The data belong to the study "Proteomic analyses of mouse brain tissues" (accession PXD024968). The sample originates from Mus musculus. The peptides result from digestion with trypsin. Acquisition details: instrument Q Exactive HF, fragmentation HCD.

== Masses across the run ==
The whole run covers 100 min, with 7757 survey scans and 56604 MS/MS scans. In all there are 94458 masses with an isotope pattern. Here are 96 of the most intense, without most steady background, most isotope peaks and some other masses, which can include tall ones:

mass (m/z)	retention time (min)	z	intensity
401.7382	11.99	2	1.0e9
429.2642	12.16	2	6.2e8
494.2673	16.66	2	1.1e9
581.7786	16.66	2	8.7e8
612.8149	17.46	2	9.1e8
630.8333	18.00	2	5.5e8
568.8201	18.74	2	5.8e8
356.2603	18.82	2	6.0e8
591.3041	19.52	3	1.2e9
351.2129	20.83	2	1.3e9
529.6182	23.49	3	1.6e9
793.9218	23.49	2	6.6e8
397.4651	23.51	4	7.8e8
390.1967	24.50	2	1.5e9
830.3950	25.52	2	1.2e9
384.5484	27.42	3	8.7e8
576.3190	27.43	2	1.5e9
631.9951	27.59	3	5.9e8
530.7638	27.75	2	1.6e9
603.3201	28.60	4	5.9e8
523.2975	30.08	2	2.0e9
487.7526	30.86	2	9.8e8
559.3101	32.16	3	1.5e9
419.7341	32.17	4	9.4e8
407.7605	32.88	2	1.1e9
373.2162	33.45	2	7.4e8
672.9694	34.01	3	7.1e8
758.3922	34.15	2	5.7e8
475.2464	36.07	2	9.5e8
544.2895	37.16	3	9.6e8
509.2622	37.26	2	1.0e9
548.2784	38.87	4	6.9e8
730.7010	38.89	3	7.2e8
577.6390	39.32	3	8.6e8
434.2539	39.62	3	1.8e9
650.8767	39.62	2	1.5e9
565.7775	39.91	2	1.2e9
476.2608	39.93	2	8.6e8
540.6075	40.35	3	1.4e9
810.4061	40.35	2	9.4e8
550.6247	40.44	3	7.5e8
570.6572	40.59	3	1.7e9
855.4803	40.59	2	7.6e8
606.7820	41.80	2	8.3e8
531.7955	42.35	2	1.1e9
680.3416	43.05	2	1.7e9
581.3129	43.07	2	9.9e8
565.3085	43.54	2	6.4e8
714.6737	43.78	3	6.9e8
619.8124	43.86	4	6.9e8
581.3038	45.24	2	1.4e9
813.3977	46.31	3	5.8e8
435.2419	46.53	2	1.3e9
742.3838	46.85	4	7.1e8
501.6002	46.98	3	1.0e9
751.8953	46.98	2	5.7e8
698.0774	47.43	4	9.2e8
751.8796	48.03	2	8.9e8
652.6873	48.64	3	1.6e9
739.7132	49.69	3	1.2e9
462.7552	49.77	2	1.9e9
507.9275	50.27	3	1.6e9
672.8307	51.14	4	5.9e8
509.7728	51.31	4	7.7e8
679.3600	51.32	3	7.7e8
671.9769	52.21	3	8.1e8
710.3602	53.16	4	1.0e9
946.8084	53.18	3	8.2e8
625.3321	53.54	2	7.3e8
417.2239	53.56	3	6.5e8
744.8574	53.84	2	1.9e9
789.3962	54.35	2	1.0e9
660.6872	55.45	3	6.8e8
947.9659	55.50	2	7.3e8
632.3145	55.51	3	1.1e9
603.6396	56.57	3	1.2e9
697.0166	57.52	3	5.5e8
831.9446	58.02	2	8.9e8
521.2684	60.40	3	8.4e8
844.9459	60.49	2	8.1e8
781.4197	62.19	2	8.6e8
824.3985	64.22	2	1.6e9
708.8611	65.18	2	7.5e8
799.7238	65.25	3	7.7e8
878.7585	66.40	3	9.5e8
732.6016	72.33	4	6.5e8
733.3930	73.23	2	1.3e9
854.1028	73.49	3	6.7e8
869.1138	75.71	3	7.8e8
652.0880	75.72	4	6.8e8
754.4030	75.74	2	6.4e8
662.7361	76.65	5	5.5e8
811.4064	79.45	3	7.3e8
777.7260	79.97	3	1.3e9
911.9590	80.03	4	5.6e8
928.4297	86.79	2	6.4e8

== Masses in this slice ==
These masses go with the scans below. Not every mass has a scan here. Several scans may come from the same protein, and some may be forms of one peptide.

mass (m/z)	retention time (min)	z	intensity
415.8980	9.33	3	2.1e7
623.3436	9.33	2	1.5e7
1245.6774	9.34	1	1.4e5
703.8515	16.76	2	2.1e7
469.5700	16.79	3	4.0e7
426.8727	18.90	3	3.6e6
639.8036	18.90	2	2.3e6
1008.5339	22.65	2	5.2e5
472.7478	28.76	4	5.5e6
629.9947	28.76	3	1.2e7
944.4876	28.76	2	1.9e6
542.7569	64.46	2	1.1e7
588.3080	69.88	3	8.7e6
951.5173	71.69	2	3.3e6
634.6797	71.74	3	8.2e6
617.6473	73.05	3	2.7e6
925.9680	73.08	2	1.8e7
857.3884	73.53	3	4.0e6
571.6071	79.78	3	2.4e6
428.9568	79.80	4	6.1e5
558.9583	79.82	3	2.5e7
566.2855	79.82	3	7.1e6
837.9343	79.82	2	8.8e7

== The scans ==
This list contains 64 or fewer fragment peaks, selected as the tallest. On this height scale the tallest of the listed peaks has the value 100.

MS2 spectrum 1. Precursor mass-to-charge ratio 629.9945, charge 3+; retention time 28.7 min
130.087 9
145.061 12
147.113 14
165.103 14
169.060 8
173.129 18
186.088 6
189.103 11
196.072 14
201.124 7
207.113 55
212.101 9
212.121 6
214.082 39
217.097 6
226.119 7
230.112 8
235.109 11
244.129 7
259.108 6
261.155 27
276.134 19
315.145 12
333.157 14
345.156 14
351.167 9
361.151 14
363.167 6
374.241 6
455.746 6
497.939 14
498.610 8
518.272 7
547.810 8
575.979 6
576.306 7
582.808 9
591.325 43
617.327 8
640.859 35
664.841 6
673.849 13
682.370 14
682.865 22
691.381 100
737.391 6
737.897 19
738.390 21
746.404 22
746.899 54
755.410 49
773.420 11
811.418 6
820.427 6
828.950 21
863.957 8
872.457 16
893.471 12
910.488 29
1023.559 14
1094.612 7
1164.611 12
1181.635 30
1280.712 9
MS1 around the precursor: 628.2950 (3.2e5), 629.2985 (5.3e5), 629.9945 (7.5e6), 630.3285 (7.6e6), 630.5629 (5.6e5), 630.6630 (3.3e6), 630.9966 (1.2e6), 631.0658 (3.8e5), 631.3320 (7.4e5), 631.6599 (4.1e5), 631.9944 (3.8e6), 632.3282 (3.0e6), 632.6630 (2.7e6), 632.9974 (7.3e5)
Likeliest peptide: GSSFQTVSALHRENLNK, very strong, 99%
From: Myosin-7 (Myh7, Q91Z83) (or a close relative)
Labelled peaks: 130.087 is y1-NH3, 145.061 is b2, 147.113 is y1, 173.129 is int TV-CO, 201.124 is int TV, 207.113 is int SF-CO, 212.101 is int QT-H2O, 214.082 is b3-H2O, 217.097 is int SF-H2O, 230.112 is int QT, 235.109 is int SF, 244.129 is y2-NH3, 261.155 is y2, 276.134 is int FQ, 345.156 is int SFQ-H2O, 361.151 is b4-H2O, 363.167 is int SFQ, 374.241 is y3, 455.746 is y7++, 547.810 is y9++, 582.808 is y10-NH3++, 591.325 is y10++, 617.327 is y5, 640.859 is y11++, 682.370 is y12-H2O++, 682.865 is y12-NH3++, 691.381 is y12++, 746.404 is y13-H2O++, 746.899 is y13-NH3++, 755.410 is y13++, 773.420 is y6, 820.427 is y14-NH3++, 828.950 is y14++, 863.957 is y15-NH3++, 872.457 is y15++, 893.471 is y7-NH3, 910.488 is y7, 1023.559 is y8, 1094.612 is y9, 1164.611 is y10-NH3, 1181.635 is y10, 1280.712 is y11

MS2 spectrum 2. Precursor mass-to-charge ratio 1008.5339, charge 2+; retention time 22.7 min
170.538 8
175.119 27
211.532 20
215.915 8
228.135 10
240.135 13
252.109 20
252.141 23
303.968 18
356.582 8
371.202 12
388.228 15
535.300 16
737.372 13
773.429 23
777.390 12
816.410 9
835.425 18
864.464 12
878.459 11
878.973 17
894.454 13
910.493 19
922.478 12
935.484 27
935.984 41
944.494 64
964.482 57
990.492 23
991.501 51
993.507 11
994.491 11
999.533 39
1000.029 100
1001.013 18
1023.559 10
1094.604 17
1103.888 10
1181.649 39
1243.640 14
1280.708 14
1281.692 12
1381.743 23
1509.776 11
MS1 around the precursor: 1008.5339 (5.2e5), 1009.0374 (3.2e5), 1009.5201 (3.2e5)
Relative to scan 1, the neutral mass is about 128.09 Da heavier. The peaks in common include that scan's y6, y7, y8, y9, y10 and y11.
Likeliest peptide: KGSSFQTVSALHRENLNK, very strong, 99%
From: Myosin-7 (Myh7, Q91Z83) (or a close relative)
Labelled peaks: 228.135 is int NL, 773.429 is y6, 835.425 is b8, 878.459 is b16++, 910.493 is y7, 922.478 is b9, 935.484 is b17++, 935.984 is y17-NH3++, 944.494 is y17++, 993.507 is b10, 999.533 is prec-H2O++, 1000.029 is prec-NH3++, 1023.559 is y8, 1094.604 is y9, 1181.649 is y10, 1243.640 is b12, 1280.708 is y11, 1381.743 is y12

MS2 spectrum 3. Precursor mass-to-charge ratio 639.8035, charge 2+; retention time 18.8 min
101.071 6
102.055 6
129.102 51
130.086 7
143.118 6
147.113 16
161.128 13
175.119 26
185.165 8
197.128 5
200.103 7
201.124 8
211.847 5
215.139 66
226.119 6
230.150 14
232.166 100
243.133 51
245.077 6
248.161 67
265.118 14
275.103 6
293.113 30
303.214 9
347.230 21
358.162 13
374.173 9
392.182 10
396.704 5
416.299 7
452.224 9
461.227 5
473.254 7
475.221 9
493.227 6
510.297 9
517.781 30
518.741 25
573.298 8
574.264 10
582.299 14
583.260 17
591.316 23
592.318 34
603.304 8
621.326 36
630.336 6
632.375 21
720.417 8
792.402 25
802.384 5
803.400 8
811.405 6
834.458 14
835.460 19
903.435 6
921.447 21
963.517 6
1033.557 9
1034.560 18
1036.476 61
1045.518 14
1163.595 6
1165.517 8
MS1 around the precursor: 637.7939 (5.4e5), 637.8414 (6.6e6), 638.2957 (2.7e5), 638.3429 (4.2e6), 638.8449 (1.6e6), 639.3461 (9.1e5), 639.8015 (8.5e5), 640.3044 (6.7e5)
Likeliest peptide: LEDEC(cam)SELKR, very strong, 99%
From: Myosin-7 (Myh7, Q91Z83)
Labelled peaks: 102.055 is immonium E, 175.119 is y1, 215.139 is a2, 243.133 is b2, 303.214 is y2, 358.162 is b3, 396.704 is y6++, 416.299 is y3, 452.224 is y7-H2O++, 461.227 is y7++, 518.741 is y8++, 574.264 is y9-H2O++, 583.260 is y9++, 632.375 is y5, 792.402 is y6, 903.435 is y7-H2O, 921.447 is y7, 1036.476 is y8, 1165.517 is y9

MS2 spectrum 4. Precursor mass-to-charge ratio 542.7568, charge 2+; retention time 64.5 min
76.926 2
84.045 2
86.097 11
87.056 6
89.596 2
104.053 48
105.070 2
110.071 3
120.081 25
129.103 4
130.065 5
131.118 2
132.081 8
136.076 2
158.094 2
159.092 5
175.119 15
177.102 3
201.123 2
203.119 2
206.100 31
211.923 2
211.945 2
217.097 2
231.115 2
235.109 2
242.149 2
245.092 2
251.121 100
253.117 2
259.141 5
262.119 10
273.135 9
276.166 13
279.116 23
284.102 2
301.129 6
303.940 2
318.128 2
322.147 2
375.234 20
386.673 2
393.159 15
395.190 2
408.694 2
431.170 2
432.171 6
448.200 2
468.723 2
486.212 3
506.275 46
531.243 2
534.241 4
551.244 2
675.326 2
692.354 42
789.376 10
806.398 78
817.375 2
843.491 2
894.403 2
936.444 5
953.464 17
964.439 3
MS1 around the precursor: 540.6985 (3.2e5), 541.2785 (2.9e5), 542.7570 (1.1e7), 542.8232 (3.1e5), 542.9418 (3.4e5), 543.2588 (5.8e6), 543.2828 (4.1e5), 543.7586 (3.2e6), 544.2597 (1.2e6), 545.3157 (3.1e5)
Likeliest peptide: MFNWMVTR, very strong, 99%
From: Myosin-7 (Myh7, Q91Z83) (or a close relative)
Labelled peaks: 87.056 is immonium N, 104.053 is immonium M, 120.081 is immonium F, 158.094 is y1-NH3, 159.092 is immonium W, 175.119 is y1, 201.123 is int VT, 203.119 is int MV-CO, 231.115 is int MV, 251.121 is a2, 259.141 is y2-NH3, 262.119 is int FN, 273.135 is int NW-CO, 276.166 is y2, 279.116 is b2, 301.129 is int NW, 318.128 is int WM, 375.234 is y3, 393.159 is b3, 395.190 is y6-NH3++, 432.171 is int NWM, 448.200 is int FNW, 468.723 is y7-NH3++, 506.275 is y4, 534.241 is prec-NH3++, 675.326 is y5-NH3, 692.354 is y5, 789.376 is y6-NH3, 806.398 is y6, 936.444 is y7-NH3, 953.464 is y7

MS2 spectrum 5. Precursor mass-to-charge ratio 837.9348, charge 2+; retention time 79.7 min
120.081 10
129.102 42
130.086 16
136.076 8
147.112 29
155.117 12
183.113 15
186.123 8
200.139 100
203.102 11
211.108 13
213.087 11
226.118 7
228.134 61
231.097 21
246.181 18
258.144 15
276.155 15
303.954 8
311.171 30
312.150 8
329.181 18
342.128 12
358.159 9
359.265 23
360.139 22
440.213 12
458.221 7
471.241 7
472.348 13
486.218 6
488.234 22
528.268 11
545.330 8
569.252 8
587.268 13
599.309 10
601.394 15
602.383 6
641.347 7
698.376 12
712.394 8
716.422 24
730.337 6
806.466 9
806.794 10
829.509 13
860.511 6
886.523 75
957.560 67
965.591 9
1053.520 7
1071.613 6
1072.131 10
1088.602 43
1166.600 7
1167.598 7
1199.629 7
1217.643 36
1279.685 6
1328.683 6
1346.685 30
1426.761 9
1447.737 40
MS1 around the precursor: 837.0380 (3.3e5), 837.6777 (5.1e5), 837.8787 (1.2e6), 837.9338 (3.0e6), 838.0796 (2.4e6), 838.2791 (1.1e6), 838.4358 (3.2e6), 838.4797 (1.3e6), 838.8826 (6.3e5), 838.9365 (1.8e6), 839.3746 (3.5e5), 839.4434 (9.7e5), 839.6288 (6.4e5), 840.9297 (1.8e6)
Likeliest peptide: NLTEEMAGLDEIIVK, very strong, 99%
From: Myosin-7 (Myh7, Q91Z83)
Labelled peaks: 129.102 is y1-H2O, 130.086 is y1-NH3, 147.112 is y1, 200.139 is a2, 203.102 is int TE-CO, 211.108 is b2-NH3, 213.087 is int TE-H2O, 228.134 is b2, 231.097 is int TE, 246.181 is y2, 311.171 is b3-H2O, 329.181 is b3, 342.128 is int TEE-H2O, 358.159 is int LDE, 359.265 is y3, 360.139 is int TEE, 440.213 is b4-H2O, 458.221 is b4, 471.241 is int LDEI, 472.348 is y4, 569.252 is b5-H2O, 587.268 is b5, 601.394 is y5, 716.422 is y6, 829.509 is y7, 886.523 is y8, 957.560 is y9, 1088.602 is y10, 1199.629 is y11-H2O, 1217.643 is y11, 1328.683 is y12-H2O, 1346.685 is y12, 1447.737 is y13

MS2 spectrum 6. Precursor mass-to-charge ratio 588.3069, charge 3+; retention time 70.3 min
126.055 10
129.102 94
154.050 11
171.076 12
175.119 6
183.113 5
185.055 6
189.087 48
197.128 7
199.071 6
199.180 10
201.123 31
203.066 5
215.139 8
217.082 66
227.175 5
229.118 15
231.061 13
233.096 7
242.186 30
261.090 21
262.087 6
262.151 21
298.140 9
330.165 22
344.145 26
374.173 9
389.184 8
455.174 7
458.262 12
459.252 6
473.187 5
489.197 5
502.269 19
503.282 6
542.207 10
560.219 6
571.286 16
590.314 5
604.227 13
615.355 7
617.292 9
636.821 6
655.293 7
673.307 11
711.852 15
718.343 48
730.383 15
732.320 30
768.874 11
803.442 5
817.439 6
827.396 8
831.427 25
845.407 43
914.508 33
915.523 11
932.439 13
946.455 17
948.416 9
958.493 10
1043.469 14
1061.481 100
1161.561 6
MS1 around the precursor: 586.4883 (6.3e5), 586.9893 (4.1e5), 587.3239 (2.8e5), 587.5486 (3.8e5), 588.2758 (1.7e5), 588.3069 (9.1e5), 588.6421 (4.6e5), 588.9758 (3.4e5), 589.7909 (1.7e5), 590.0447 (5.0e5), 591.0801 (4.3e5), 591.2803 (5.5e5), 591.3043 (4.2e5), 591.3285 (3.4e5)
Likeliest peptide: ILNPAAIPEGQFIDSR with a sodium ion in place of a proton (+21.982 Da); the site is not settled, very weak, 35% / another sequence or form, moderate, 65%
From: Myosin-7 (Myh7, Q91Z83) (or a close relative), if the peptide is right
Labelled peaks: 175.119 is y1, 199.180 is a2, 227.175 is b2, 262.151 is y2, 711.852 is y13++, 768.874 is y14++

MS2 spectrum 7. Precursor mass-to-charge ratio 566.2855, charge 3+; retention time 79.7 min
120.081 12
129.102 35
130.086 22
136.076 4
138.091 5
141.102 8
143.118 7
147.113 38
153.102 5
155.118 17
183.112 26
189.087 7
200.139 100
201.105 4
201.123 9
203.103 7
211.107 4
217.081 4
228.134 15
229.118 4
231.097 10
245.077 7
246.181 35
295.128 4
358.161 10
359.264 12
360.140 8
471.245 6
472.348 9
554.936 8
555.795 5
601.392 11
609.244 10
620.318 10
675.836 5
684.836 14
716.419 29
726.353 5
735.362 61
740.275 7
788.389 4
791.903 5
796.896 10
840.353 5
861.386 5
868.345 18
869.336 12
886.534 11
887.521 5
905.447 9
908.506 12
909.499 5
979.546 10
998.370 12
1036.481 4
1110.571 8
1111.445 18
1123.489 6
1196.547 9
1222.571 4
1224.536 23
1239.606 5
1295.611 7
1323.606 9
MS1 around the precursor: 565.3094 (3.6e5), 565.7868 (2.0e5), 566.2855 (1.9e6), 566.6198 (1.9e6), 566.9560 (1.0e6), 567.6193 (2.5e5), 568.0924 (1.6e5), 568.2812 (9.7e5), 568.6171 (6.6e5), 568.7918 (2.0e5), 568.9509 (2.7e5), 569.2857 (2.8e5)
Likeliest peptide: not identified

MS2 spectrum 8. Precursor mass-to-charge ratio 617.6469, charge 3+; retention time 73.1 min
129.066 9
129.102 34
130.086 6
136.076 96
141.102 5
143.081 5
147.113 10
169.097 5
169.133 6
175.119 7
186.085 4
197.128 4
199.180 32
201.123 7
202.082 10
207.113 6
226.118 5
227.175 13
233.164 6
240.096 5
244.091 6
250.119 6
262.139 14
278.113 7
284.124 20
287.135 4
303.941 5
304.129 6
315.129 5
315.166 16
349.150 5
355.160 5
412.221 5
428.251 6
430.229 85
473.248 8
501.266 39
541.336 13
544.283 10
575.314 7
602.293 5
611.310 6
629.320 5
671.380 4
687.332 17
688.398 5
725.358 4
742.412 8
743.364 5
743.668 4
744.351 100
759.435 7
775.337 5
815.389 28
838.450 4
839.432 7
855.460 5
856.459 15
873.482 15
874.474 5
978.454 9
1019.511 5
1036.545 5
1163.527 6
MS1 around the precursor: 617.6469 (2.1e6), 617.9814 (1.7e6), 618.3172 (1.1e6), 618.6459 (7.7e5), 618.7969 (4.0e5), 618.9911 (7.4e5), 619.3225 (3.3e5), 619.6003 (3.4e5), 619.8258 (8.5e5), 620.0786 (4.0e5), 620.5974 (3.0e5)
Likeliest peptide: LLSNLFANYAGADAPADK, very strong, 99%
From: Myosin-7 (Myh7, Q91Z83)
Labelled peaks: 129.066 is int AG, 129.102 is y1-H2O, 130.086 is y1-NH3, 136.076 is immonium Y, 141.102 is int AP-CO, 147.113 is y1, 169.097 is int AP, 186.085 is int AN, 199.180 is a2, 201.123 is int LS, 202.082 is int SN, 227.175 is b2, 244.091 is int GAD, 250.119 is int NY-CO, 262.139 is y2, 278.113 is int NY, 284.124 is int DAP, 315.129 is int AGAD, 315.166 is y3-H2O, 349.150 is int ANY, 355.160 is int ADAP, 412.221 is y4-H2O, 428.251 is b4, 430.229 is y4, 501.266 is y5, 541.336 is b5, 671.380 is b6-NH3, 687.332 is y7, 688.398 is b6, 742.412 is b7-NH3, 744.351 is y8, 759.435 is b7, 815.389 is y9, 856.459 is b8-NH3, 873.482 is b8, 978.454 is y10, 1019.511 is b9-NH3, 1036.545 is b9, 1163.527 is y12

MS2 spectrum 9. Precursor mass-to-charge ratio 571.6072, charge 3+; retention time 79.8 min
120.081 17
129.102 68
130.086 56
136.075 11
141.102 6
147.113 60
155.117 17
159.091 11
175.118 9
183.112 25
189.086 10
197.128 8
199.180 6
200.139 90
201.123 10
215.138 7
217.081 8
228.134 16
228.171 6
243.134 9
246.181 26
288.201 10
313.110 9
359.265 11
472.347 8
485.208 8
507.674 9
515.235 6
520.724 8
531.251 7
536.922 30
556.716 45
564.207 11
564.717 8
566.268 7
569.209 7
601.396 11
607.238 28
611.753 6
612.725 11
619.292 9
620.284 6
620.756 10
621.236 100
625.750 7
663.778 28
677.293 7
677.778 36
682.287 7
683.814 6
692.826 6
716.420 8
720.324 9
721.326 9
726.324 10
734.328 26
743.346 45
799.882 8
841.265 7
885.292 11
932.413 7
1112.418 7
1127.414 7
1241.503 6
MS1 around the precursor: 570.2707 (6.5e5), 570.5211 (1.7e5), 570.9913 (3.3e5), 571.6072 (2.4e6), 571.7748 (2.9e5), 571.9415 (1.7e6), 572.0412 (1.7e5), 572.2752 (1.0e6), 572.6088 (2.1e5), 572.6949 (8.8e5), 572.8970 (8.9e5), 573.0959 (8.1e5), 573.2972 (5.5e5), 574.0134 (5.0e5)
Relative to scan 5, the neutral mass is about 37.94 Da heavier. Recurring here: that scan's b2, y1, y2, y3, y4, y5 and y6.
Likeliest peptide: NLTEEMAGLDEIIVK with a calcium ion in place of two protons (+37.947 Da) (unlocalised), strong, 90%
From: Myosin-7 (Myh7, Q91Z83)
Labelled peaks: 129.102 is y1-H2O, 130.086 is y1-NH3, 147.113 is y1, 200.139 is a2, 228.134 is b2, 228.171 is y2-H2O, 246.181 is y2, 359.265 is y3, 472.347 is y4, 601.396 is y5, 619.292 is y11-H2O++, 683.814 is y12-H2O++, 692.826 is y12++, 716.420 is y6, 734.328 is y13-H2O++, 743.346 is y13++, 799.882 is y14++, 1112.418 is b10

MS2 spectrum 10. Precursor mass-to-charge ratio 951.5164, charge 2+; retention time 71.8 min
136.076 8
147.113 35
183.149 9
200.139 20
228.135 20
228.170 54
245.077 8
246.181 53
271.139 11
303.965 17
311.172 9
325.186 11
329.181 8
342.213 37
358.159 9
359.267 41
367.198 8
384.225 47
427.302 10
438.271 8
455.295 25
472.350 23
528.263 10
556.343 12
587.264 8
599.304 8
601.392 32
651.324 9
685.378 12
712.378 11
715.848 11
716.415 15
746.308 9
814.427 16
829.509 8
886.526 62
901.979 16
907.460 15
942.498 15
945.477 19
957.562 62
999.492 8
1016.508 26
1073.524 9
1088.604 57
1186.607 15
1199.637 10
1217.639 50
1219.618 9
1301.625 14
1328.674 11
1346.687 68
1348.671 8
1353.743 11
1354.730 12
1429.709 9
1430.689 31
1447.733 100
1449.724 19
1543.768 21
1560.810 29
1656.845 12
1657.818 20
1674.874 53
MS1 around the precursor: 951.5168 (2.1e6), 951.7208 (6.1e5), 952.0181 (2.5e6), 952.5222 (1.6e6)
Against scan 5, the neutral mass is about 227.16 Da heavier. Shared peaks include scan 5's y6, y7, y8, y9, y10, y11, y12 and y13. Moved by the same mass: scan 5's b2 to 455.295 (b4 here), b3 to 556.343 (b5 here), b4 to 685.378 (b6 here), b5 to 814.427 (b7 here).
Likeliest peptide: VKNLTEEMAGLDEIIVK, very strong, 99%
From: Myosin-7 (Myh7, Q91Z83)
Labelled peaks: 147.113 is y1, 200.139 is int NL-CO, 228.135 is int NL, 228.170 is b2, 245.077 is int DE, 246.181 is y2, 311.172 is int NLT-H2O, 325.186 is b3-NH3, 329.181 is int NLT, 342.213 is b3, 358.159 is int LDE, 359.267 is y3, 427.302 is a4, 438.271 is b4-NH3, 455.295 is b4, 472.350 is y4, 528.263 is b10-H2O++, 556.343 is b5, 601.392 is y5, 651.324 is b12++, 685.378 is b6, 715.848 is b13++, 716.415 is y6, 814.427 is b7, 829.509 is y7, 886.526 is y8, 901.979 is y16++, 942.498 is prec-H2O++, 945.477 is b8, 957.562 is y9, 999.492 is b9-NH3, 1016.508 is b9, 1073.524 is b10, 1088.604 is y10, 1186.607 is b11, 1199.637 is y11-H2O, 1217.639 is y11, 1301.625 is b12, 1328.674 is y12-H2O, 1346.687 is y12, 1429.709 is y13-H2O, 1430.689 is b13, 1447.733 is y13, 1543.768 is b14, 1560.810 is y14, 1656.845 is b15, 1657.818 is y15-NH3, 1674.874 is y15

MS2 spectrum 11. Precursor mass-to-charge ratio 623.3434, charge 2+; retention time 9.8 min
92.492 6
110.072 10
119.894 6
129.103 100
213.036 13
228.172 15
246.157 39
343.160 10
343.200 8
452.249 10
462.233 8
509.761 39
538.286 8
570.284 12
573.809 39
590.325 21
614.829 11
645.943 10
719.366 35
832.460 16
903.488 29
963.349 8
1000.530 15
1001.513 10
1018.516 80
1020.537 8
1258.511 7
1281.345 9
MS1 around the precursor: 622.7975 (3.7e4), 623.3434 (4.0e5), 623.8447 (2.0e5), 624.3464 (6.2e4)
Likeliest peptide: VKDALEKSEAR, very strong, 99%
From: Myosin-7 (Myh7, Q91Z83) (or a close relative)
Labelled peaks: 228.172 is b2, 246.157 is y2, 343.200 is b3, 452.249 is y8++, 462.233 is y4, 509.761 is y9++, 573.809 is y10++, 590.325 is y5, 614.829 is prec-NH3++, 719.366 is y6, 832.460 is y7, 903.488 is y8, 1000.530 is b9, 1018.516 is y9

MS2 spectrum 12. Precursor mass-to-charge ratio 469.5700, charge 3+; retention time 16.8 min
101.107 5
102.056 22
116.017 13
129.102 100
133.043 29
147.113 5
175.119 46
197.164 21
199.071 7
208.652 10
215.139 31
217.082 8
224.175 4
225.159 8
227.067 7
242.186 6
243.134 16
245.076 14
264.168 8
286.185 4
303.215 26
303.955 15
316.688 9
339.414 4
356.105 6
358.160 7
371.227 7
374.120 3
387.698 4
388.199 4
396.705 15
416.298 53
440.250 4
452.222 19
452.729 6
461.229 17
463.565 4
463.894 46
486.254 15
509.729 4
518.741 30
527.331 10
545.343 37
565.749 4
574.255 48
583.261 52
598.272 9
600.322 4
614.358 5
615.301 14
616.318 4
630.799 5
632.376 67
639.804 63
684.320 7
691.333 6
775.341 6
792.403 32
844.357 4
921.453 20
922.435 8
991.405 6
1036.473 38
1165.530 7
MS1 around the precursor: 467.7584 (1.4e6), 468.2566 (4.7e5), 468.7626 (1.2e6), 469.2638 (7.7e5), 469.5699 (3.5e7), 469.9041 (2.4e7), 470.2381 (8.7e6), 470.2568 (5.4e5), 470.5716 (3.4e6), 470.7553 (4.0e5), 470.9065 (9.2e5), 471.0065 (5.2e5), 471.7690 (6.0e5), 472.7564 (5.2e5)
Compared with scan 3, the neutral mass is about 128.10 Da heavier. Shared peaks include scan 3's y6, y6++, y7, y7++, y8, y8++, y9 and y9++. Moved by the same mass: scan 3's b2 to 371.227 (b3 here), b3 to 486.254 (b4 here).
Likeliest peptide: KLEDEC(cam)SELKR, very strong, 99%
From: Myosin-7 (Myh7, Q91Z83)
Labelled peaks: 101.107 is a1, 102.056 is immonium E, 133.043 is immonium C(cam), 175.119 is y1, 199.071 is int SE-H2O, 208.652 is y3++, 215.139 is int LE-CO, 217.082 is int SE, 224.175 is b2-H2O, 225.159 is b2-NH3, 227.067 is int ED-H2O, 242.186 is b2, 243.134 is int LE, 245.076 is int ED, 264.168 is y4-H2O++, 286.185 is y2-NH3, 303.215 is y2, 316.688 is y5++, 358.160 is int LED, 371.227 is b3, 374.120 is int EDE, 387.698 is y6-H2O++, 388.199 is y6-NH3++, 396.705 is y6++, 416.298 is y3, 452.222 is y7-H2O++, 461.229 is y7++, 463.565 is prec-H2O+++, 463.894 is prec-NH3+++, 486.254 is b4, 509.729 is y8-H2O++, 518.741 is y8++, 527.331 is y4-H2O, 545.343 is y4, 574.255 is y9-H2O++, 583.261 is y9++, 598.272 is b5-NH3, 614.358 is y5-H2O, 615.301 is b5, 630.799 is y10-H2O++, 632.376 is y5, 639.804 is y10++, 775.341 is b6, 792.403 is y6, 844.357 is b7-H2O, 921.453 is y7, 991.405 is b8, 1036.473 is y8, 1165.530 is y9

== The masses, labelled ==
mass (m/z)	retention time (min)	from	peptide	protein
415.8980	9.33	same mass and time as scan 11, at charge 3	VKDALEKSEAR	Myh7 (or a close relative)
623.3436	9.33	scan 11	VKDALEKSEAR	Myh7 (or a close relative)
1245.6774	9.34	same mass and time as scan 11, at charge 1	VKDALEKSEAR	Myh7 (or a close relative)
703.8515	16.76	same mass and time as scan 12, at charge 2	KLEDEC(cam)SELKR	Myh7
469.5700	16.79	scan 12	KLEDEC(cam)SELKR	Myh7
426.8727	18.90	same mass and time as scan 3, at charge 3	LEDEC(cam)SELKR	Myh7
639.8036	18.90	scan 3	LEDEC(cam)SELKR	Myh7
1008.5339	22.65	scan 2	KGSSFQTVSALHRENLNK	Myh7 (or a close relative)
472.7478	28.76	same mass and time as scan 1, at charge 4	GSSFQTVSALHRENLNK	Myh7 (or a close relative)
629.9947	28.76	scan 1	GSSFQTVSALHRENLNK	Myh7 (or a close relative)
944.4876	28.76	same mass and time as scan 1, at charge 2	GSSFQTVSALHRENLNK	Myh7 (or a close relative)
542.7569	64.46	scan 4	MFNWMVTR	Myh7 (or a close relative)
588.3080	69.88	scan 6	ILNPAAIPEGQFIDSR with a sodium ion in place of a proton (+21.982 Da); the site is not settled (only a guess)	Myh7 (or a close relative), if the peptide is right
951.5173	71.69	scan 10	VKNLTEEMAGLDEIIVK	Myh7
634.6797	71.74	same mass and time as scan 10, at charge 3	VKNLTEEMAGLDEIIVK	Myh7
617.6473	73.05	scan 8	LLSNLFANYAGADAPADK	Myh7
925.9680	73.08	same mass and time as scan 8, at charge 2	LLSNLFANYAGADAPADK	Myh7
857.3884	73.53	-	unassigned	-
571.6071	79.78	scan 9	NLTEEMAGLDEIIVK plus a calcium ion in place of two protons (+37.947 Da), site not determined	Myh7
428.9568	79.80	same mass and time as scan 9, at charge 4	NLTEEMAGLDEIIVK plus a calcium ion in place of two protons (+37.947 Da), site not determined	Myh7
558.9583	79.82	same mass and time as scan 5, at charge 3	NLTEEMAGLDEIIVK	Myh7
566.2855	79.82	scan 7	unassigned	-
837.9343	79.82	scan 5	NLTEEMAGLDEIIVK	Myh7

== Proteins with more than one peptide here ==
- Scans 1, 2, 3, 4, 5, 8, 9, 10, 11 and 12: 9 peptides of Myosin-7 (Myh7, Q91Z83). These scans cover residues 435-442, 616-633, 640-657, 859-869, 942-952 and 975-991 of its 1935 residues. 4 of the peptides could also come from a close relative. Scan 6 may belong here too.